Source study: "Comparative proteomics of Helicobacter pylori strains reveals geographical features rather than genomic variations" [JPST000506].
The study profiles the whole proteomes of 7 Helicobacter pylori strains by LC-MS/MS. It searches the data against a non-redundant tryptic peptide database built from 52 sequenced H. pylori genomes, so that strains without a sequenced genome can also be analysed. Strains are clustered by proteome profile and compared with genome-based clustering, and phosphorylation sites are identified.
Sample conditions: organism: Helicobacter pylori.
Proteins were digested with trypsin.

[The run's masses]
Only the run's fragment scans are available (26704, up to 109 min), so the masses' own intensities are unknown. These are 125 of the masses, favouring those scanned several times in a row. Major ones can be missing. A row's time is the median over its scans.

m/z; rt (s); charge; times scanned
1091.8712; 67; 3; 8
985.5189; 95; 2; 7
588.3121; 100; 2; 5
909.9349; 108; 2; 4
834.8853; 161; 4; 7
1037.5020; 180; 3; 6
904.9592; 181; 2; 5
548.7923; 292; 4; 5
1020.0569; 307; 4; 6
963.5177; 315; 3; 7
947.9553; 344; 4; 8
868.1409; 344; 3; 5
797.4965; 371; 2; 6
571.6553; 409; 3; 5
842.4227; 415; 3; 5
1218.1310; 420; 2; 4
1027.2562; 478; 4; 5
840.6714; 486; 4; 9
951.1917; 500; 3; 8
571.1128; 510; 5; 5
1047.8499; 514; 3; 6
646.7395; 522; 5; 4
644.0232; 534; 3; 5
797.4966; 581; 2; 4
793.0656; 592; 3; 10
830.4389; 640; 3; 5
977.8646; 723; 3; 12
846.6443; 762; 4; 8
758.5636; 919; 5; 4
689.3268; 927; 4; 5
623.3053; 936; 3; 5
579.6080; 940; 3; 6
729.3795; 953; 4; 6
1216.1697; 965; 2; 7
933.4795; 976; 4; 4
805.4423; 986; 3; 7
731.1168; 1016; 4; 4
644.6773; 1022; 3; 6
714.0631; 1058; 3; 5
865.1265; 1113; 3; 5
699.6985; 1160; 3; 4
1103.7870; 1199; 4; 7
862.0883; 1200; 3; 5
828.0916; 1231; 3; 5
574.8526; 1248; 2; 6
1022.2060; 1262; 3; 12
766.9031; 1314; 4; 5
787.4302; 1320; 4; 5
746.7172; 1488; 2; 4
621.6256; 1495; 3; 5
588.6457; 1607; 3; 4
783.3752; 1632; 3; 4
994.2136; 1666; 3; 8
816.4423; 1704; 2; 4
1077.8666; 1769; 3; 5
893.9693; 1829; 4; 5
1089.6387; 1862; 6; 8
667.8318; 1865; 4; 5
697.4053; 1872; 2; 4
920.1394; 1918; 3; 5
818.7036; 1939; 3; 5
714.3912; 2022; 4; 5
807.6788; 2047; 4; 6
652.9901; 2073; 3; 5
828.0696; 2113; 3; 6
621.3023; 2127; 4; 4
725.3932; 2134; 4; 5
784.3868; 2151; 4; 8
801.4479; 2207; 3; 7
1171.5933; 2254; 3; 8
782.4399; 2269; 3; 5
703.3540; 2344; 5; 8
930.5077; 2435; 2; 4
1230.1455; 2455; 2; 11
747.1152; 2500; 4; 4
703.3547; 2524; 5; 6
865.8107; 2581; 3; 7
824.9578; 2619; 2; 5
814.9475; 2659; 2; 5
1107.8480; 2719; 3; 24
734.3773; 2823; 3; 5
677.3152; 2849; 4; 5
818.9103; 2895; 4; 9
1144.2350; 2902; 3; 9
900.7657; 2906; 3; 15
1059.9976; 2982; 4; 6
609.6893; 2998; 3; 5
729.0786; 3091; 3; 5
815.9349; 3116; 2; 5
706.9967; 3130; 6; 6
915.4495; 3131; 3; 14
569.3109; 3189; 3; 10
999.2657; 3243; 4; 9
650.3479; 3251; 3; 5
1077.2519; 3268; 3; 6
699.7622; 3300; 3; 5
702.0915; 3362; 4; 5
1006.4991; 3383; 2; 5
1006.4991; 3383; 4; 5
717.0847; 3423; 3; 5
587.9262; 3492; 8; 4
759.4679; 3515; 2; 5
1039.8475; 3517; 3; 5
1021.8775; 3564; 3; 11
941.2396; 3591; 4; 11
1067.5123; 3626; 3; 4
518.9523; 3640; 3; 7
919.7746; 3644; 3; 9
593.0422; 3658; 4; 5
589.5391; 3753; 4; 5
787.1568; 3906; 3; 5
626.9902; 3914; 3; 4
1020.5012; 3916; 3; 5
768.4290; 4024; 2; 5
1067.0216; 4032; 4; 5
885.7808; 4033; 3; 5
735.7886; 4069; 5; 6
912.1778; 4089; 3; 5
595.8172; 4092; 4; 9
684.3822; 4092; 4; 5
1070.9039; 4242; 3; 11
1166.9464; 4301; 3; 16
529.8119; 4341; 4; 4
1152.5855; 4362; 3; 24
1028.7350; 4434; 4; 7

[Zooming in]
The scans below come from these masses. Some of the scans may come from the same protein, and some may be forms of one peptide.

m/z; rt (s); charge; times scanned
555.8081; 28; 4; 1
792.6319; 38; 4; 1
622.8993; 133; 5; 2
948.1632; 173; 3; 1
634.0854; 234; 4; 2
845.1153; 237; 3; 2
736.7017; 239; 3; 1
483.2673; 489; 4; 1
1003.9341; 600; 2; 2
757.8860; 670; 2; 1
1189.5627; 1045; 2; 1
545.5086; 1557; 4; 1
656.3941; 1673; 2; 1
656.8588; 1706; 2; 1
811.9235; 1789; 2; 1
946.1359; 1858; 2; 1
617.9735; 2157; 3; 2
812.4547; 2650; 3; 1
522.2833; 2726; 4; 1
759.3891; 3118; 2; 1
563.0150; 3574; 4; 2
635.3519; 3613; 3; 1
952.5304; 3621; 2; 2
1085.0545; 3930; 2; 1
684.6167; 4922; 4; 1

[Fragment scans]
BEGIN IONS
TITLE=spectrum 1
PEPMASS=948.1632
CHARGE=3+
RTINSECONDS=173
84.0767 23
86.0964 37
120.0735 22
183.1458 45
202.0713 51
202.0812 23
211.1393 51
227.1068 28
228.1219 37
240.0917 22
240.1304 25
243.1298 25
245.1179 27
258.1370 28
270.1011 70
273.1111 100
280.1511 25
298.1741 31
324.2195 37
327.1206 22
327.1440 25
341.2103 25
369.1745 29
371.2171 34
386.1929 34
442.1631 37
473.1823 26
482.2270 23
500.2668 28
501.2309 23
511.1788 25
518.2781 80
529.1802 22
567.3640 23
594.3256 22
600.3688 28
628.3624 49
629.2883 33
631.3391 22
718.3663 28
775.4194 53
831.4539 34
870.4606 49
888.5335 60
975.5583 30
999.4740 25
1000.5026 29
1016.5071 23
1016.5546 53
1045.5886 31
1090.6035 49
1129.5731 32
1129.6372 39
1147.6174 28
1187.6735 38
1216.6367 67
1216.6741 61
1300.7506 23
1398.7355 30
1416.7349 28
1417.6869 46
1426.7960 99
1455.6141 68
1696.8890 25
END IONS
What each peak is: y12 = 1426.80; y4 = 518.28; y10 = 1216.64; b8 = 888.53; b7 = 775.42; b10 = 1090.60; b6 = 628.36; y7-H2O = 870.46; y9 = 1129.64; immonium L/I = 86.10; b3 = 371.22; b11-H2O = 1129.57; internal PLS = 298.17; b14-H2O = 1398.74; b9 = 975.56; b2 = 258.14; a6 = 600.37; b11 = 1147.62; b14 = 1416.73; y4-H2O = 500.27; b17-NH3 = 1696.89; b2-H2O = 240.13; y8-NH3 = 999.47; y8 = 1016.51
What it could be: {"KEISGIFLSN(+0.98)GPGDPLSLQQEIEEIK": 0.98}
From: Carbamoyl phosphate synthase small chain (carA, A0ABD7CDD1)

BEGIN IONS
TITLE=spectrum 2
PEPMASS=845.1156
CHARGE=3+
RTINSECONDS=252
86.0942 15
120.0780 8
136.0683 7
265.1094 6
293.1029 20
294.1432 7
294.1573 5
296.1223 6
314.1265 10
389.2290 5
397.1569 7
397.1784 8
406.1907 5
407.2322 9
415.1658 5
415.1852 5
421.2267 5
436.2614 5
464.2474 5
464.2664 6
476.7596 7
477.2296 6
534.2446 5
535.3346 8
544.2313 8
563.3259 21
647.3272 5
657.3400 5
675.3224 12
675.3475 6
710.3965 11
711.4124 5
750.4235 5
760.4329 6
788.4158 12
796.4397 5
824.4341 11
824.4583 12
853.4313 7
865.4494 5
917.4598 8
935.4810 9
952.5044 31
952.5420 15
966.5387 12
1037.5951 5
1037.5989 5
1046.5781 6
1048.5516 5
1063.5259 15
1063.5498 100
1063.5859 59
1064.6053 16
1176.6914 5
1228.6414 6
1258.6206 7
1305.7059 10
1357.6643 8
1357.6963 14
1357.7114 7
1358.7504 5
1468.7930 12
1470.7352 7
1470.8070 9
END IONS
What each peak is: y9 = 1063.55; b9 = 952.50; b6 = 563.33; immonium L/I = 86.09; b12 = 1357.70; y12 = 1468.79; y8 = 966.54; b7 = 710.40; b8 = 824.43; y11 = 1305.71; b9-NH3 = 935.48; b4 = 407.23; b13 = 1470.81; immonium F = 120.08; a6 = 535.33; b9^2 = 476.76; b5 = 464.27; b11 = 1228.64; internal DTFL = 477.23; internal PTDTFL = 675.35; y9-NH3 = 1046.58; b10-NH3 = 1048.55; a8 = 796.44; y10 = 1176.69; y7 = 865.45; b3 = 294.16; internal PTDT = 415.19; y3 = 389.23; y6 = 750.42; a5 = 436.26
What it could be: {"VGHLGVFNQIYEIPTDTFLLEK": 0.99}
From: NAD(P)H-hydrate epimerase (nnrE, A0A7K1NZ85)

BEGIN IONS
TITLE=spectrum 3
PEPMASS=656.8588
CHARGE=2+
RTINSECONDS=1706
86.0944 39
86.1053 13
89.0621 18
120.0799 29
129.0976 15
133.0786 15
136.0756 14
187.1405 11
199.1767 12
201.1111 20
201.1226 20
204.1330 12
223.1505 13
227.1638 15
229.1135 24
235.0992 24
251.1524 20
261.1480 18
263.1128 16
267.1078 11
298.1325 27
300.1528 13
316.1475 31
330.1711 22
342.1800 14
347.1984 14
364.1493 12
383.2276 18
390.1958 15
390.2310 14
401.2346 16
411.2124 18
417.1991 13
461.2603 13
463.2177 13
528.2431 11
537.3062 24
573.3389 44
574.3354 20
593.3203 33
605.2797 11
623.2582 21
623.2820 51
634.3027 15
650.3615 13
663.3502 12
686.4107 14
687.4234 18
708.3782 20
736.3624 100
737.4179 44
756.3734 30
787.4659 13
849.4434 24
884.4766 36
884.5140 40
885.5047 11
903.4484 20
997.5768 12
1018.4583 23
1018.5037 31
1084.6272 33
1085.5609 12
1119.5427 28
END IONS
What each peak is: y7 = 737.42; immonium L/I = 86.09; y8 = 884.48; y10 = 1084.63; b3 = 316.15; immonium F = 120.08; b3-H2O = 298.13; y5 = 537.31; b2 = 229.11; a2 = 201.12; b4-H2O = 411.21; y4 = 390.23; internal DSLF = 463.22; y6 = 650.36; y2 = 204.13; b6 = 663.35; y9 = 997.58
What it could be: {"LDSLFSLFSVGK": 0.55, "IDSLFSLFSVGK": 0.40}
From: Glycine--tRNA ligase beta subunit (glyS, A0AAE7PBH4)

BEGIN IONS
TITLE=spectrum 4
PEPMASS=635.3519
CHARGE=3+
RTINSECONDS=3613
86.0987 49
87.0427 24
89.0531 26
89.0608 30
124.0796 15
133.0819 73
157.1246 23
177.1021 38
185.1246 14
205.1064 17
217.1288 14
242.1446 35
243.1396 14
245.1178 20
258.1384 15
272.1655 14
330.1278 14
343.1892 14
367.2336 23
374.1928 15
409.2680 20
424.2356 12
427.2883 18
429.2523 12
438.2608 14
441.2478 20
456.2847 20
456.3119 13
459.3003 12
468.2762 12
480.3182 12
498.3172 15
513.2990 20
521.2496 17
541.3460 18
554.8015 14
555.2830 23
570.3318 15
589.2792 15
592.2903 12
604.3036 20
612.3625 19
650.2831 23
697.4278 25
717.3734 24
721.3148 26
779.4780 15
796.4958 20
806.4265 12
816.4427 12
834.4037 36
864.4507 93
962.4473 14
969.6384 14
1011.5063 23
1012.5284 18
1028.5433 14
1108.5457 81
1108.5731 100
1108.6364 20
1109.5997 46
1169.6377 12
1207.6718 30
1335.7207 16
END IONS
What each peak is: y9 = 1108.57; y7 = 864.45; immonium L/I = 86.10; y10 = 1207.67; internal PFFEEA = 721.31; b7 = 697.43; y6 = 717.37; y8 = 1011.51; internal PFFEE = 650.28; b8 = 796.50; y10^2 = 604.30; b5 = 456.28; internal PFFE = 521.25; y11 = 1335.72; y2-NH3 = 258.14; y5-H2O = 570.33; b8-NH3 = 779.48; internal EEA = 330.13; b5-H2O = 438.26; b2 = 185.12; internal LAS = 272.17; b4 = 343.19; y9^2 = 554.80; y14-NH3^2 = 816.44; b11-H2O = 1169.64; y4 = 459.30
What it could be: {"ALASLIQVPFFEEALQK": 0.99}
From: a variant or close relative of Ribosomal RNA small subunit methyltransferase A (rsmA, A0AAW9KQ42)

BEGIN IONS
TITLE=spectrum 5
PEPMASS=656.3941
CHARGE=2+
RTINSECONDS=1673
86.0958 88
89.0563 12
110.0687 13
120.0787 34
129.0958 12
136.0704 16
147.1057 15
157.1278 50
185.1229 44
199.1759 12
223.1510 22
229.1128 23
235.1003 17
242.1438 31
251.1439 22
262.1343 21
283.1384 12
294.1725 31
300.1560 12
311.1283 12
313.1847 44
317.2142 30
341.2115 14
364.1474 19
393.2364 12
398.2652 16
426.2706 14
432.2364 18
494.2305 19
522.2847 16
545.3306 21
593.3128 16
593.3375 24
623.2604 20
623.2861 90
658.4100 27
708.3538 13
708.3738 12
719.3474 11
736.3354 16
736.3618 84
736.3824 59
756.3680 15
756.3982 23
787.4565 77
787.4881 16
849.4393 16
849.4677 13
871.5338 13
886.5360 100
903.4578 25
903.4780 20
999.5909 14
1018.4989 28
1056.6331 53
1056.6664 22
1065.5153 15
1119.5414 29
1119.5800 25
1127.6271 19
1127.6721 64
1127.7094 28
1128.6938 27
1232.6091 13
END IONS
What each peak is: y8 = 886.54; immonium L/I = 86.10; y7 = 787.46; y11 = 1127.67; y10 = 1056.63; a2 = 157.13; b4 = 313.18; b2 = 185.12; y3 = 317.21; y6 = 658.41; y11+i = 1128.69; y5 = 545.33; y4 = 432.24; internal AGLV = 341.21; b5 = 426.27; y9 = 999.59
What it could be: {"AIAGLVEILDGLK": 0.99}
From: Adenosylmethionine-8-amino-7-oxononanoate aminotransferase (bioA, A0ABD7CDP1)

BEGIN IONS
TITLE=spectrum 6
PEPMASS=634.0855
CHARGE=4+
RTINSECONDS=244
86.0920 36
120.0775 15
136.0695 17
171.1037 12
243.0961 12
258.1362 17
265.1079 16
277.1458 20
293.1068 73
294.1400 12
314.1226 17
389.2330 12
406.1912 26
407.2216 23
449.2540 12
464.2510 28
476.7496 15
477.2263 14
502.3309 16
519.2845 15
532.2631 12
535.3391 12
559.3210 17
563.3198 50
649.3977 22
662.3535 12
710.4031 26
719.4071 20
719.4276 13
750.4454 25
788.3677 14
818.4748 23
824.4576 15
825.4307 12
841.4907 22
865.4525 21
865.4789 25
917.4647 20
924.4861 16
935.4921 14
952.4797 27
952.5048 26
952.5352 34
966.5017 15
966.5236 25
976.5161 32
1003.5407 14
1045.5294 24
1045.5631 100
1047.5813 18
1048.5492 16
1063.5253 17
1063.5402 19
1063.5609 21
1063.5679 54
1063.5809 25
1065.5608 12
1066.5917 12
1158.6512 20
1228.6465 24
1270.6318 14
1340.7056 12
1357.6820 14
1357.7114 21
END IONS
The same neutral mass as scan 2, at another charge and at about the same time. Shared peaks include scan 2's b7, b9, b9^2, b11, b12, y3, y8 and y9.
What each peak is: y9-H2O = 1045.56; y9 = 1063.57; b6 = 563.32; b5 = 464.25; b7 = 710.40; b9 = 952.50; y8 = 966.52; y7 = 865.48; y6 = 750.45; b11 = 1228.65; y5 = 649.40; y10-H2O = 1158.65; b10-H2O = 1047.58; y2-H2O = 258.14; y4 = 502.33; b10-NH3 = 1048.55; b9^2 = 476.75; internal IYEI = 519.28; b8 = 824.46; b9-NH3 = 935.49; b12 = 1357.68; b12-NH3 = 1340.71; y3 = 389.23; b10 = 1065.56; a6 = 535.34
What it could be: {"VGHLGVFNQIYEIPTDTFLLEK": 0.99}
From: NAD(P)H-hydrate epimerase (nnrE, A0A7K1NZ85)

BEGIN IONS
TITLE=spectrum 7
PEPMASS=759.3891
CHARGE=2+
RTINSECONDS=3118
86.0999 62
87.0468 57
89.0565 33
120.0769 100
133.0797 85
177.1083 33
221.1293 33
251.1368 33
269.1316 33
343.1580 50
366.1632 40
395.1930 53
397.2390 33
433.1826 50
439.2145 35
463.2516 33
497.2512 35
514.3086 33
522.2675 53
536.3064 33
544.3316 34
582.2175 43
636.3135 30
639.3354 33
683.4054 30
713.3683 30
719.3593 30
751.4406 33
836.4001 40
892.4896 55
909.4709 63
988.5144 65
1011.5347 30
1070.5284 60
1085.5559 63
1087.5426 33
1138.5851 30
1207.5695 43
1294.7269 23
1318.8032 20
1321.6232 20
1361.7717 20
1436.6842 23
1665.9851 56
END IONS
What each peak is: none
What it could be: unassigned

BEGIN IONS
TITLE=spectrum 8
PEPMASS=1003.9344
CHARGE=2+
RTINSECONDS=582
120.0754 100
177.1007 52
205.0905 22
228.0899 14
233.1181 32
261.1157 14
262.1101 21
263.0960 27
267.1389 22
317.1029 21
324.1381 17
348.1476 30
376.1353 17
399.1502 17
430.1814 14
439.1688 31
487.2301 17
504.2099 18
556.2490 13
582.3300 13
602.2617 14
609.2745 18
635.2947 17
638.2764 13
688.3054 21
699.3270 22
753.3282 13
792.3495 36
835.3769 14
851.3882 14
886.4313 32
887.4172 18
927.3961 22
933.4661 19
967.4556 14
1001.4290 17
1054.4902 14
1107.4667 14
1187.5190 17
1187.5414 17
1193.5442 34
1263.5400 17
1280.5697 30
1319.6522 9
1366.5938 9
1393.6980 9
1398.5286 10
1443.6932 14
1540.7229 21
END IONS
What each peak is: a2 = 177.10; y6 = 792.35; y10 = 1193.54; y11 = 1280.57; y2 = 267.14; internal SSS = 262.11; y13 = 1540.72; y11-NH3 = 1263.54; y12 = 1443.69
What it could be: {"GFFDPYSSSLNHWDSTF": 0.90}
From: Lipoprotein (RGC63_07265, A0AAW9KU59)

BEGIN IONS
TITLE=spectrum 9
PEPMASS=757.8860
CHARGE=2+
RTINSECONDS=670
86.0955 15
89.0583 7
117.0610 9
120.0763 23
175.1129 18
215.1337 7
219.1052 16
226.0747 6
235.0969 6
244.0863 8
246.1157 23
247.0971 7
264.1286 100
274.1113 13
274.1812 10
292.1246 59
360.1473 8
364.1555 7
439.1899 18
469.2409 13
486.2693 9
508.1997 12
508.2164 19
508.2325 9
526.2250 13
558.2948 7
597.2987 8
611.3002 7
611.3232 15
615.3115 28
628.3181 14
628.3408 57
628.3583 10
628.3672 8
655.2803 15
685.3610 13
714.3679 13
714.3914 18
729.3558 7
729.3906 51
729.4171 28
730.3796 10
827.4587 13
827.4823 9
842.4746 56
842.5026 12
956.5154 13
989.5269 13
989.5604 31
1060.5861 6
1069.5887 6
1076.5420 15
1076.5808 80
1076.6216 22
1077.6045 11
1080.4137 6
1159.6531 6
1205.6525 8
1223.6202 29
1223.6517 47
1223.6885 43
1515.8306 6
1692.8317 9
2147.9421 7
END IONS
What each peak is: a2 = 264.13; y9 = 1076.58; b2 = 292.12; y5 = 628.34; y7 = 842.47; y6 = 729.39; y10 = 1223.65; b4-H2O = 508.22; b3 = 439.19; y1 = 175.11; immonium L/I = 86.10; b5-H2O = 655.28; y5-NH3 = 611.32; b4 = 526.23; b2-H2O = 274.11; y8 = 989.53; y8-H2O^2 = 486.27; y10-H2O = 1205.65; internal LT = 215.13
What it could be: {"(+57.02)-SFFSFLTPLNER": 0.70, "anything else": 0.30}
From: tRNA uridine 5-carboxymethylaminomethyl modification enzyme MnmG (mnmG, A0A7K1NYV0), if the peptide is right

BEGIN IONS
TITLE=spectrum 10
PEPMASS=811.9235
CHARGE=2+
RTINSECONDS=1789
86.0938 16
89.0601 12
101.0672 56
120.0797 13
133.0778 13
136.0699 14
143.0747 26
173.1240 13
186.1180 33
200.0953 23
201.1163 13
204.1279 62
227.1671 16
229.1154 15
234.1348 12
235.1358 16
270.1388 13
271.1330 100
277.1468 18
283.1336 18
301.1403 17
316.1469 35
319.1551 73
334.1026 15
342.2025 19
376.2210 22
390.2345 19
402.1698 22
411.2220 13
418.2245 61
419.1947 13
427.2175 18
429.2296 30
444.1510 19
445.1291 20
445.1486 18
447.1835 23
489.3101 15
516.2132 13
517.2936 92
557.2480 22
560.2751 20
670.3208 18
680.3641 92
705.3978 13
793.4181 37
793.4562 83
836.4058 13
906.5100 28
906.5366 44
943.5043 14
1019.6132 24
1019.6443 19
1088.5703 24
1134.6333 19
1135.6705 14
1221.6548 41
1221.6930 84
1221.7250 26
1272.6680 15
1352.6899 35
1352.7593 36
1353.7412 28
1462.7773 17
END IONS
What each peak is: b3 = 271.13; y6 = 680.36; y5 = 517.29; y7 = 793.46; y3 = 319.16; y2 = 204.13; y4 = 418.22; immonium Q = 101.07; y8 = 906.54; y11 = 1221.65; y12 = 1352.69; internal SDL = 316.15; y2-H2O = 186.12; internal SDLI = 429.23; b2 = 143.07; y9 = 1019.61; b10-H2O = 1088.57; internal MSDL = 447.18; b4 = 402.17; internal LYV = 376.22; internal ILY = 390.23; internal DLI = 342.20; y10 = 1134.63; internal LY = 277.15; y13-H2O = 1462.78; y3-H2O = 301.14; immonium L/I = 86.09; internal DL = 229.12; internal MSD = 334.10; b9 = 943.50
What it could be: {"AAQMSDLILYVVDGK": 0.99}
From: GTPase Der (der, O25505)

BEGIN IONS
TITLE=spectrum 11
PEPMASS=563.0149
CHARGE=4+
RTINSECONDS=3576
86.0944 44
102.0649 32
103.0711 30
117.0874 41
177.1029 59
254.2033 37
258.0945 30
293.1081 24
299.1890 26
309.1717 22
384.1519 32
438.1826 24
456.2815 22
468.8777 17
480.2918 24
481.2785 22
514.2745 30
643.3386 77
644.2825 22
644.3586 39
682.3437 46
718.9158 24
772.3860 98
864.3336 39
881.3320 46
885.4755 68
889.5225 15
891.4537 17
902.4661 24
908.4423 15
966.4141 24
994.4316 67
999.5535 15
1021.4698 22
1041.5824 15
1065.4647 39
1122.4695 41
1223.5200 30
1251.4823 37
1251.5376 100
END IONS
What each peak is: b11 = 1251.54; y6 = 772.39; y5 = 643.34; y7 = 885.48; b8 = 994.43; b7 = 881.33; immonium L/I = 86.09; b10 = 1122.47; b7-NH3 = 864.33; b9 = 1065.46; internal YYG = 384.15; a11 = 1223.52; a8 = 966.41; y4 = 480.29
What it could be: {"DDERDYSIAGEILEYYGIK": 0.99}
From: a variant or close relative of GTP cyclohydrolase-2 (ribA, O08315)

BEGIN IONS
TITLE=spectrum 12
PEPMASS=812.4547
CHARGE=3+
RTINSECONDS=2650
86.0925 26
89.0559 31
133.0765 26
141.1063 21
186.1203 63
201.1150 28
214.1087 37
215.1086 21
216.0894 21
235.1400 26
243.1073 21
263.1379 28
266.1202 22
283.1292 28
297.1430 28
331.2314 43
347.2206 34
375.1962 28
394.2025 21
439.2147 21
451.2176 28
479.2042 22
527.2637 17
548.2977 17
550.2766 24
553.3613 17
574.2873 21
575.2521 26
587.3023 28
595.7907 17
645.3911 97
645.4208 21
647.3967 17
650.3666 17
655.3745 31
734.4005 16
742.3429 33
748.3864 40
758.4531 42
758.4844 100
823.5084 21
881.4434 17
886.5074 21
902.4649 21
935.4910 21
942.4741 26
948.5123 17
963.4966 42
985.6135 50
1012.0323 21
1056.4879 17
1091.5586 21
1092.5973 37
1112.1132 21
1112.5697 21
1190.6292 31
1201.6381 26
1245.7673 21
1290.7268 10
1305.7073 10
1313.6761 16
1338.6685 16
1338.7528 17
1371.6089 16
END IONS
What each peak is: y8 = 758.48; y7 = 645.39; y10 = 985.61; y3 = 331.23; b10 = 963.50; b12 = 1190.63; b12-NH3^2 = 587.30; internal QVF = 375.20; a3 = 215.11; b5-H2O = 439.21; y12 = 1245.77; b3 = 243.11; b11 = 1091.56
What it could be: {"GANTLIAHQGQVFINILGSVALAK": 0.90}
From: NAD(P)H-hydrate epimerase (nnrE, A0A7K1NZ85)

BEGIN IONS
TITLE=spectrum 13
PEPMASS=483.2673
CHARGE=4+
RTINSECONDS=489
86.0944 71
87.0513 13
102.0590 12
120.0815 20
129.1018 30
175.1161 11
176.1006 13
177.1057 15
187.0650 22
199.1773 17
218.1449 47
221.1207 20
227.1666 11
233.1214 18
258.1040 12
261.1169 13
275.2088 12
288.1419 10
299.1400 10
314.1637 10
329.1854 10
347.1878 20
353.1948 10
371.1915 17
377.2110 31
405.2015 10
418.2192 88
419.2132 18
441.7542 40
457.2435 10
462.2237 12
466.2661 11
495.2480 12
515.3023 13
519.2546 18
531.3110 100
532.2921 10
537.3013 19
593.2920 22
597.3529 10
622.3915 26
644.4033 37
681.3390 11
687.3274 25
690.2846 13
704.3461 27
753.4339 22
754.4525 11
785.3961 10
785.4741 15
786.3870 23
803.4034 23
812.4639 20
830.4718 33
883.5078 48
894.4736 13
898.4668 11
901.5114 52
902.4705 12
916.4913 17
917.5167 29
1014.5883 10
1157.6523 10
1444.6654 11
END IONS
What each peak is: y5 = 531.31; y4 = 418.22; immonium L/I = 86.09; y9 = 901.51; y9-H2O = 883.51; y2 = 218.14; y6 = 644.40; y8 = 830.47; y1-H2O = 129.10; b8 = 704.35; b8-NH3 = 687.33; b9 = 803.40; b9-NH3 = 786.39; y3 = 347.19; a2 = 221.12; y8-H2O = 812.46; immonium F = 120.08; b6 = 519.25; internal LAGE = 371.19; b10 = 916.49; b5 = 462.22; internal AGE = 258.10; y16-H2O^2 = 754.45; b10-H2O = 898.47; y3-H2O = 329.19; y10 = 1014.59; b9-H2O = 785.40; b13 = 1157.65; b3-H2O = 288.14; b4 = 405.20
What it could be: {"FTGVGGQGVLLAGEILAEAK": 0.99}
From: SUBUNIT OF 2-OXOGLUTARATE OXIDOREDUCTASE (oorC, Q9ZLN9)

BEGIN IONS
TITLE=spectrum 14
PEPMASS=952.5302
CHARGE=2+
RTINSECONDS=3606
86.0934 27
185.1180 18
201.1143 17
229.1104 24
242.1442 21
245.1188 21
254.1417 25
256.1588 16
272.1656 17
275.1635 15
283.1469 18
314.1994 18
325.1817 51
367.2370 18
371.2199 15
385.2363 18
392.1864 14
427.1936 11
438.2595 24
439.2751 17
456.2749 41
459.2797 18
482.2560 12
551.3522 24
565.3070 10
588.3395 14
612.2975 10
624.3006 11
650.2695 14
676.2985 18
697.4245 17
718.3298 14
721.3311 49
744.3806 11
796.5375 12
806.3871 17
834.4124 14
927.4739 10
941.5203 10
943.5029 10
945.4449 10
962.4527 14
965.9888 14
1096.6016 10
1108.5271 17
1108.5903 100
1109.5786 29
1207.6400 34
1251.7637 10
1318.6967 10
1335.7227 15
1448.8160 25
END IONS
The same neutral mass as scan 4, at another charge and at about the same time. Shared peaks include that scan's b5, b7, y9 and y11.
What each peak is: y9 = 1108.59; b4-H2O = 325.18; internal PFFEEA = 721.33; b5 = 456.27; y10 = 1207.64; y9+i = 1109.58; y12 = 1448.82; b5-H2O = 438.26; b6-H2O = 551.35; y4 = 459.28; internal LAS = 272.17; b7 = 697.42; b3 = 256.16; y2 = 275.16; y3-NH3 = 371.22; y11 = 1335.72; y5 = 588.34; precursor-H2O^2 = 943.50; y11-NH3 = 1318.70
What it could be: {"ALASLIQVPFFEEALQK": 0.99}
From: a variant or close relative of Ribosomal RNA small subunit methyltransferase A (rsmA, A0AAW9KQ42)

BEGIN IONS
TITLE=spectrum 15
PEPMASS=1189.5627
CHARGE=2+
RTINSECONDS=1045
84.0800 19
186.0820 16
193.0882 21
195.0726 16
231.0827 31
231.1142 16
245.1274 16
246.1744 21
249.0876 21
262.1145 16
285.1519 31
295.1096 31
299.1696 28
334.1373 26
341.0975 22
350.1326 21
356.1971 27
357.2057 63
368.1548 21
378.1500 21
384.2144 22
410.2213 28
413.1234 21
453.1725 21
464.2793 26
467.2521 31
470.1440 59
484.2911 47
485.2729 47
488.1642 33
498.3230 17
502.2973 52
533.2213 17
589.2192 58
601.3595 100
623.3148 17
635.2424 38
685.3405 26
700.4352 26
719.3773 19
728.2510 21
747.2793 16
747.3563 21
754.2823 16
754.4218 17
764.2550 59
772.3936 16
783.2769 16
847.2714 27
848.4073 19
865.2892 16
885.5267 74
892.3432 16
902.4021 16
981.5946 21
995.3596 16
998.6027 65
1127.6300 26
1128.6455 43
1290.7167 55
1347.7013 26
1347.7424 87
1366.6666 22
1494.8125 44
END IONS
What each peak is: none
What it could be: not identified

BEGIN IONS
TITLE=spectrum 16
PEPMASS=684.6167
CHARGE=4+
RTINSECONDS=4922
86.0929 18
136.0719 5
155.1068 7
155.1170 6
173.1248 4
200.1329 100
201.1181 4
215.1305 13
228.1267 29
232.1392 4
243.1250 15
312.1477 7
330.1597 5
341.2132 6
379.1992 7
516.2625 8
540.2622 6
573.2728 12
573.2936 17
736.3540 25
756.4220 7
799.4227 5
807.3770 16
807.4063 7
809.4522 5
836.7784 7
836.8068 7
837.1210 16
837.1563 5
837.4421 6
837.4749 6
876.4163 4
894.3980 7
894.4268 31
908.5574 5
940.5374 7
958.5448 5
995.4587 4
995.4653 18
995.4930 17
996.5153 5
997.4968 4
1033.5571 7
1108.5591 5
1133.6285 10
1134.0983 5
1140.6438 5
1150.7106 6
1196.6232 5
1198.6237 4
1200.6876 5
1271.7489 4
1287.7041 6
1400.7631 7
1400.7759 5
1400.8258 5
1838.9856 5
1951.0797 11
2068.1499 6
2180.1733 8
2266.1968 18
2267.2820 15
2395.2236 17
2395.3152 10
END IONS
What each peak is: a2 = 200.13; y8 = 894.43; b2 = 228.13; y6 = 736.35; y9 = 995.47; y20 = 2266.20; y5 = 573.29; y21 = 2395.22; y22^3+i = 837.12; y7 = 807.38; y17 = 1951.08; y20^2 = 1133.63; y4 = 516.26; y22^3 = 836.78; y18^2 = 1033.56; y3 = 379.20; y22^3+2i = 837.44; b3 = 341.21; y10 = 1108.56; internal IES = 330.16; y2 = 232.14; y8-H2O = 876.42
What it could be: {"(+57.02)-GIIESLDLLRPIYSLTSAYGHFGR": 0.70, "anything else": 0.30}
From: S-adenosylmethionine synthase (metK, P56460), if the peptide is right

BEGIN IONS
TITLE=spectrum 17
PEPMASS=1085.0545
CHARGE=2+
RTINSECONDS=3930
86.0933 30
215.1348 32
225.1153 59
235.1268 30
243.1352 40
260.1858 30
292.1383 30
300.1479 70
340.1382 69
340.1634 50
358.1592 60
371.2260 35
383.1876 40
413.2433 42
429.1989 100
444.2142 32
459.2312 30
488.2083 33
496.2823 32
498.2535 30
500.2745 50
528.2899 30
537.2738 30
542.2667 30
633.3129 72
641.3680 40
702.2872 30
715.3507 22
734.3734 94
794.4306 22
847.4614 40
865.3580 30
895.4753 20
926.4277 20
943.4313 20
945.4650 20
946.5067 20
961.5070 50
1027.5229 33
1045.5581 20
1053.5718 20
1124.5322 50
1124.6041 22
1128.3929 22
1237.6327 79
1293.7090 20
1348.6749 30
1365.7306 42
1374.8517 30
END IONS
What each peak is: b4 = 429.20; y6 = 734.37; y10 = 1237.63; y5 = 633.31; b3-H2O = 340.14; b3 = 358.16; b2-H2O = 225.12; y9 = 1124.53; y8 = 961.51; y4-H2O = 500.27; internal IDAL = 413.24; y11 = 1365.73; b6 = 641.37; b2 = 243.14; y7 = 847.46; y3-H2O = 371.23; b9-H2O = 1027.52; a2 = 215.13; internal NLTD = 444.21; b5 = 542.27; y11-NH3 = 1348.67; b9 = 1045.56
What it could be: {"EIDALVYQLYNLTDEEIK": 0.50, "EIDALVYQIYNLTDEEIK": 0.50}
From: a variant or close relative of site-specific DNA-methyltransferase (adenine-specific) (RGC53_01915, A0AAW8XEM9)

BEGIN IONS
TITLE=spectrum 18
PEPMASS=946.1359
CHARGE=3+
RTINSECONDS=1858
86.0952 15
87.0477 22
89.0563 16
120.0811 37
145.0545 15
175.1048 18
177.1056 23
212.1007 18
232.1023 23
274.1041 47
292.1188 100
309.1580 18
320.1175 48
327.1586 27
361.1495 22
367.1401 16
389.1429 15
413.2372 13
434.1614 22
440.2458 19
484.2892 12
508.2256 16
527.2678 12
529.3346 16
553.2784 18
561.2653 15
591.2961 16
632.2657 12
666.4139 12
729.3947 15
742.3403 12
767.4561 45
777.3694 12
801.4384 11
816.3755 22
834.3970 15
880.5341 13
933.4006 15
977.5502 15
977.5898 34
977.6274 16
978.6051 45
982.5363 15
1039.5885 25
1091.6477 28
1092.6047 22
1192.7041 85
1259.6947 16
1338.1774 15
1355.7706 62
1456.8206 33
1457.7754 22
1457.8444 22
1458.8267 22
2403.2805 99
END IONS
What each peak is: a2 = 292.12; y20 = 2403.28; y10 = 1192.70; y11 = 1355.77; b2 = 320.12; y6 = 767.46; immonium F = 120.08; y8 = 977.59; y12 = 1456.82; y9 = 1091.65; y12+2i = 1458.83; y12+i = 1457.84; b3 = 434.16; internal NP = 212.10; internal LSC(+57.02)F = 508.23; y4 = 529.33; y16^2 = 982.54; immonium L/I = 86.10; y7 = 880.53; b6-H2O = 742.34; y5 = 666.41; b5 = 632.27
What it could be: {"(+57.02)-DFNPTQLSC(+57.02)FITYTNPITHQIIR": 0.65, "D(+57.02)FNPTQLSC(+57.02)FITYTNPITHQIIR": 0.05, "anything else": 0.30}
From: tRNA uridine 5-carboxymethylaminomethyl modification enzyme MnmG (mnmG, A0A7K1NYV0), if the peptide is right

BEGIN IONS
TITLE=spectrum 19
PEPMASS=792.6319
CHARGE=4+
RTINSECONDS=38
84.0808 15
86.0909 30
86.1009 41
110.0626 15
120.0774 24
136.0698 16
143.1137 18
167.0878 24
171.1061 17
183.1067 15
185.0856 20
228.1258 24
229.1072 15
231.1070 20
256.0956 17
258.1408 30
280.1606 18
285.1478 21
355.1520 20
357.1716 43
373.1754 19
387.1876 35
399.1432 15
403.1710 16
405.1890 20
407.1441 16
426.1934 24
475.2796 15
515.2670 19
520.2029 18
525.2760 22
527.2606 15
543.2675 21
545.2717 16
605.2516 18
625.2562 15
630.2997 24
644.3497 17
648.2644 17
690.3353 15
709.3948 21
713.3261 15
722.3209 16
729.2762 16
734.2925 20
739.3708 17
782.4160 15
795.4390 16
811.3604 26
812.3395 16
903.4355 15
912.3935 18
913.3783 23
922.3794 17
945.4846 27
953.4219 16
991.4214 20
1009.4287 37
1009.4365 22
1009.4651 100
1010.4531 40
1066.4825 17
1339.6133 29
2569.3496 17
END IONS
What each peak is: b3 = 357.17; y3-H2O = 387.19; y2-H2O = 258.14; y11 = 1339.61; b9-H2O = 945.48; y6 = 811.36; immonium F = 120.08; b2 = 228.13; b4-H2O = 426.19; b5-H2O = 525.28; y8 = 1009.44; b5 = 543.27; y3 = 405.19; y8-H2O = 991.42; internal PTYQDE = 734.29; a5 = 515.27; a1 = 143.11; internal PTYQD = 605.25; y7 = 912.39; y4 = 520.20; y5 = 648.26; b1 = 171.11; internal YQD = 407.14; internal C(+57.02)TH = 399.14; b6 = 690.34; immonium K-NH3 = 84.08
What it could be: {"(+57.02)-IGESVFTTAIQIC(+57.02)THLGC(+57.02)IPTYQDEEK": 0.40, "anything else": 0.60}
From: Ubiquinol cytochrome C oxidoreductase (AA973_06480, A0A1A9HCZ4), if the peptide is right

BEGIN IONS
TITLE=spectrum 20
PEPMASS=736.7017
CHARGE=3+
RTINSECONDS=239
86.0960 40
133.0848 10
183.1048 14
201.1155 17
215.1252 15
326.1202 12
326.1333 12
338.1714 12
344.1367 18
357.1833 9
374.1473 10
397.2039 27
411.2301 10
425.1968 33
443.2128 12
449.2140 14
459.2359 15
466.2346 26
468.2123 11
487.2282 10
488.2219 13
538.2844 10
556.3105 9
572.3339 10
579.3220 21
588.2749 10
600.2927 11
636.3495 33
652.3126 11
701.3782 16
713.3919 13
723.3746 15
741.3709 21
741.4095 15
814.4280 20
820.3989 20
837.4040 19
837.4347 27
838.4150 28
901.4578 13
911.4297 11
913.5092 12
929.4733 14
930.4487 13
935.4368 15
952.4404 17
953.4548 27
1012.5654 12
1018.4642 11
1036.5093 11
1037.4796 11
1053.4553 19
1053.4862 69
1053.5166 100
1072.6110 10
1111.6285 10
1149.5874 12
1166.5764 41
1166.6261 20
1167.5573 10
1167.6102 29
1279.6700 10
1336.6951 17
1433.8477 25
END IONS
What each peak is: y9 = 1053.49; y10 = 1166.58; immonium L/I = 86.10; y5 = 636.35; b4-H2O = 425.20; y7 = 837.43; y3 = 466.23; y4 = 579.32; b8 = 741.37; y7-NH3 = 820.40; b3 = 344.14; y8 = 952.44; a2 = 201.12; y12 = 1336.70; y6 = 723.37; y8-NH3 = 935.44; y3-NH3 = 449.21; b10 = 929.47; y2 = 338.17; b3-H2O = 326.13; b4 = 443.21; y10-NH3 = 1149.59; b10-H2O = 911.43; y8-NH3^2 = 468.21; b7-H2O = 652.31; y9-NH3 = 1036.51; y11 = 1279.67; b5-H2O = 538.28; b5 = 556.31
What it could be: {"EVDVLGGAMGIITDNSGLQYR": 0.99}
From: tRNA uridine 5-carboxymethylaminomethyl modification enzyme MnmG (mnmG, A0A7K1NYV0)

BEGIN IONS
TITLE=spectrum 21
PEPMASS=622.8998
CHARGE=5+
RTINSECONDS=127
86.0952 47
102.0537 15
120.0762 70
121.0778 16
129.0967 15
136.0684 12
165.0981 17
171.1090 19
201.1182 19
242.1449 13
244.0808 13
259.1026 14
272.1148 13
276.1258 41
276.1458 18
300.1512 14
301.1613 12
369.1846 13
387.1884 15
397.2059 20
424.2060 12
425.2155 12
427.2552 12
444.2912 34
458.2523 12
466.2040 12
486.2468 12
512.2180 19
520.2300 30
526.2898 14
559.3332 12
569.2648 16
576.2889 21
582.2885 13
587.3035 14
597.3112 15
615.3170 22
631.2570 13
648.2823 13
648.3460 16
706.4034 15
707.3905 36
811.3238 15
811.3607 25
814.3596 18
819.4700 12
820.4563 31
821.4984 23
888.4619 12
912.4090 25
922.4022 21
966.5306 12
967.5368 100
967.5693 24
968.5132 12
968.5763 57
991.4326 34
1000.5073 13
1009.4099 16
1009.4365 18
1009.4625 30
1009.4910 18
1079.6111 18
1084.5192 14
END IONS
What each peak is: immonium L/I = 86.10; y8-H2O = 991.43; y4 = 520.23; y6 = 811.36; y7 = 912.41; b6-H2O = 615.32; internal IC(+57.02)TH = 512.22; b2 = 171.11; y2 = 276.15; y8 = 1009.44; immonium E = 102.05; b4 = 387.19; b3 = 300.15; b4-H2O = 369.18; y5 = 648.28; y5-NH3 = 631.26; b9-H2O = 888.46; b5 = 486.25; a5 = 458.25
What it could be: {"IGESVFTTAIQIC(+57.02)THLGC(+57.02)IPTYQDEEK": 0.90}
From: Ubiquinol cytochrome C oxidoreductase (AA973_06480, A0A1A9HCZ4)

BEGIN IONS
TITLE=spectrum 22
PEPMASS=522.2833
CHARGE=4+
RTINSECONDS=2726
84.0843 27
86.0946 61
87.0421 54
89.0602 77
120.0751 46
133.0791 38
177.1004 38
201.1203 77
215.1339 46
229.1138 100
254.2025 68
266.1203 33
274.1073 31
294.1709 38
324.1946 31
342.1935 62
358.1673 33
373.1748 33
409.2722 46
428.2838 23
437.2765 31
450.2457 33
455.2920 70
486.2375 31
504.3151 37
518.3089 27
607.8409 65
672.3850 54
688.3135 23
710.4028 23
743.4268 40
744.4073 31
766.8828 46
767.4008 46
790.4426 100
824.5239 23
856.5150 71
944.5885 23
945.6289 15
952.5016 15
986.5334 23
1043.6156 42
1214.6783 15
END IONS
What each peak is: b2 = 229.11; a2 = 201.12; y7 = 856.52; b4 = 455.29; b3 = 342.19; immonium L/I = 86.09; y5 = 672.39; y13^2 = 766.88; b14-H2O^2 = 767.40; y6 = 743.43; y2 = 294.17; internal HQ = 266.12; internal LAHQ = 450.25; b3-H2O = 324.19; b4-H2O = 437.28; y4-NH3 = 518.31
What it could be: {"EVLIVDGFDLELAHQLFK": 0.90}
From: Polyamine aminopropyltransferase (speE, O25503)

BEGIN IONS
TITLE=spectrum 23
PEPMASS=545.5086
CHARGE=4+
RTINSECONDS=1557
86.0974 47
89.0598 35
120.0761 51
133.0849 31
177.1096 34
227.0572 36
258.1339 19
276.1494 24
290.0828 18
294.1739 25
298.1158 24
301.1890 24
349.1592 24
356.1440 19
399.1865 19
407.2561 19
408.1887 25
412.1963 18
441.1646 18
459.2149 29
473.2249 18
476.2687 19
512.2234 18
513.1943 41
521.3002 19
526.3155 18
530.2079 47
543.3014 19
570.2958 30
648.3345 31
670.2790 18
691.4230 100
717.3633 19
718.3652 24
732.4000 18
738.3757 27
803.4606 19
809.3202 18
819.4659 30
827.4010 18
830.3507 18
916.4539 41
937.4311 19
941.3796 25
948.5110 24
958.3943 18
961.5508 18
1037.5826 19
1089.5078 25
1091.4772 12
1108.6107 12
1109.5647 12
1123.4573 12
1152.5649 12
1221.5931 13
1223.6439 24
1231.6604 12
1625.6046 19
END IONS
What each peak is: y6 = 691.42; immonium F = 120.08; immonium L/I = 86.10; b5 = 530.21; b5-NH3 = 513.19; b2-NH3 = 227.06; y7 = 819.47; y2 = 294.17; b8-NH3 = 941.38; y8 = 948.51; y3 = 407.26; y4 = 521.30; b5-H2O = 512.22; b4-H2O = 441.16; b8 = 958.39; y10 = 1221.59; y9-NH3 = 1091.48
What it could be: {"DQTNAWQNLC(+57.02)EQGLNLFK": 0.90}
From: Flagellar protein (DD751_06460, A0A496H262)

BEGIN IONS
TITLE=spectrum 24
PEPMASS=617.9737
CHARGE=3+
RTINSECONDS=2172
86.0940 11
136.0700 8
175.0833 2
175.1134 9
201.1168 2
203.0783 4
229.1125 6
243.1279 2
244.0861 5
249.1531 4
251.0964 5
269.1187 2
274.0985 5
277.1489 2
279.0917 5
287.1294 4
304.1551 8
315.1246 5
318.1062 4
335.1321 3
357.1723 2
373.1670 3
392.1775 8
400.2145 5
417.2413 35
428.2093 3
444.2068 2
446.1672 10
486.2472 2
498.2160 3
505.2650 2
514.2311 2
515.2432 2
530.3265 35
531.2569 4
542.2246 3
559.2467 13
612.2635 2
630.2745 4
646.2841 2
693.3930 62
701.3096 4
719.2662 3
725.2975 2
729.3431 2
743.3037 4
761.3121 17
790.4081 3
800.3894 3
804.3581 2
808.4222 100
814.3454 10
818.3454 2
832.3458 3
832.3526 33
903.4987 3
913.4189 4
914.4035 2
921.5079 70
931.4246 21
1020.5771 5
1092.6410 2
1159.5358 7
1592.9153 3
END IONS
What each peak is: y6 = 808.42; y7 = 921.51; y5 = 693.39; y3 = 417.24; y4 = 530.33; b8 = 832.35; b9 = 931.42; b7 = 761.31; b5 = 559.25; immonium L/I = 86.09; b4 = 446.17; b8-H2O = 814.35; y1 = 175.11; internal LDY = 392.18; y2 = 304.16; b11 = 1159.54; internal SDA = 274.10; internal ADQ = 315.12; y3-NH3 = 400.21; y8 = 1020.58; internal DY = 279.09; b9-H2O = 913.42; b7-H2O = 743.30; b3 = 318.11; b2 = 203.08; a5 = 531.26; y2-NH3 = 287.13; y6-H2O = 790.41; internal ADQI = 428.21; b5-NH3 = 542.22; internal SDAV = 373.17; y7-H2O = 903.50; internal YI = 277.15; internal DQI = 357.17; b6 = 646.28; internal LDYI = 505.27; a2 = 175.08; a8 = 804.36; internal DQIS = 444.21; b9-NH3 = 914.40
What it could be: {"MADQISDAVLDYIIER": 0.99}
From: S-adenosylmethionine synthase (metK, P56460)

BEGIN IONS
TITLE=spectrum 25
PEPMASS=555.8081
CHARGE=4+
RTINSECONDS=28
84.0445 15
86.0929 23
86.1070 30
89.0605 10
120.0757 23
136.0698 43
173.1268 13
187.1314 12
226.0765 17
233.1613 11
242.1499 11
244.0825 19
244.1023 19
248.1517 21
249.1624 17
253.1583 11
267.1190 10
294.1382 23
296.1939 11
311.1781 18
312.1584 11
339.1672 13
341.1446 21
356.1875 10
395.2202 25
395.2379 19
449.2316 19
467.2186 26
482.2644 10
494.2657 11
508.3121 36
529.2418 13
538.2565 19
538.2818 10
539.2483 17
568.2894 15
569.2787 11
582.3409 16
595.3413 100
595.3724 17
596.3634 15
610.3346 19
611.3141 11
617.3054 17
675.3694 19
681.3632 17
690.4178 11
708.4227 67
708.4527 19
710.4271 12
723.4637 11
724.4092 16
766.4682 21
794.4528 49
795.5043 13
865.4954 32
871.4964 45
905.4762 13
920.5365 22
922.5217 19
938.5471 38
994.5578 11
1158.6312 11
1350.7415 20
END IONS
What each peak is: y5 = 595.34; y6 = 708.42; y7 = 871.50; b8 = 938.55; y4 = 508.31; b4-H2O = 467.22; y3 = 395.22; b8-H2O = 920.54; y2 = 248.15; internal PDQ = 341.14; b12^2 = 675.37; b5-H2O = 538.26; b2 = 244.10; internal SLFT = 449.23; b5-NH3 = 539.25; b2-H2O = 226.08; immonium E-H2O = 84.04; b3-H2O = 339.17; y6-H2O = 690.42; internal NIQ = 356.19; internal LRPD = 482.26
What it could be: {"ENIQALLRPDQAYLSLFTK": 0.90}
From: Probable GTP-binding protein EngB (engB, A0A7K1NZ81)

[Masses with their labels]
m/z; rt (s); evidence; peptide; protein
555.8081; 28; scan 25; ENIQALLRPDQAYLSLFTK; engB
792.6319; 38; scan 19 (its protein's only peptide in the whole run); (+57.02)-IGESVFTTAIQIC(+57.02)THLGC(+57.02)IPTYQDEEK (only a guess); Ubiquinol cytochrome C oxidoreductase (A0A1A9HCZ4), if the peptide is right (rests on one peptide)
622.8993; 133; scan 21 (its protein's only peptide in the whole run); IGESVFTTAIQIC(+57.02)THLGC(+57.02)IPTYQDEEK; Ubiquinol cytochrome C oxidoreductase (A0A1A9HCZ4) (rests on one peptide)
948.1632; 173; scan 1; KEISGIFLSN(+0.98)GPGDPLSLQQEIEEIK; carA
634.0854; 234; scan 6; VGHLGVFNQIYEIPTDTFLLEK; nnrE
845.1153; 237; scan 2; VGHLGVFNQIYEIPTDTFLLEK; nnrE
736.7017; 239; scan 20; EVDVLGGAMGIITDNSGLQYR; mnmG
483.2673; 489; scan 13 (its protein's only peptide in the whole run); FTGVGGQGVLLAGEILAEAK; oorC (rests on one peptide)
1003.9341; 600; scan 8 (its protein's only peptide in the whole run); GFFDPYSSSLNHWDSTF; Lipoprotein (A0AAW9KU59) (rests on one peptide)
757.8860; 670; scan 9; (+57.02)-SFFSFLTPLNER (uncertain); mnmG, if the peptide is right
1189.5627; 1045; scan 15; unlabelled; -
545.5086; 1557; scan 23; DQTNAWQNLC(+57.02)EQGLNLFK; Flagellar protein (A0A496H262)
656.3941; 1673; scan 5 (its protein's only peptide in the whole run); AIAGLVEILDGLK; bioA (rests on one peptide)
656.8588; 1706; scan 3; LDSLFSLFSVGK (I or L uncertain); glyS
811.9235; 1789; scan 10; AAQMSDLILYVVDGK; der
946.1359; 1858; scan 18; (+57.02)-DFNPTQLSC(+57.02)FITYTNPITHQIIR (uncertain); mnmG, if the peptide is right
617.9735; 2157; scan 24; MADQISDAVLDYIIER; metK
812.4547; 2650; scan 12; GANTLIAHQGQVFINILGSVALAK; nnrE
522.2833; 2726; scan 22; EVLIVDGFDLELAHQLFK; speE
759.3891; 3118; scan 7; unlabelled; -
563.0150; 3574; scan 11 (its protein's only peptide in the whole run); DDERDYSIAGEILEYYGIK; a variant or close relative of ribA (rests on one peptide)
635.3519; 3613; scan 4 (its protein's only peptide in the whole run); ALASLIQVPFFEEALQK; a variant or close relative of rsmA (rests on one peptide)
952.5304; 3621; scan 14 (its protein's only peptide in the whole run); ALASLIQVPFFEEALQK; a variant or close relative of rsmA (rests on one peptide)
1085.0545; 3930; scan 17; EIDALVYQLYNLTDEEIK (I or L uncertain); a variant or close relative of site-specific DNA-methyltransferase (adenine-specific) (A0AAW8XEM9)
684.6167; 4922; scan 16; (+57.02)-GIIESLDLLRPIYSLTSAYGHFGR (uncertain); metK, if the peptide is right

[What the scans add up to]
- Scans 2, 6 and 12: 2 peptides of NAD(P)H-hydrate epimerase (nnrE, A0A7K1NZ85). These scans cover residues 194-215 and 384-407 of its 464 residues.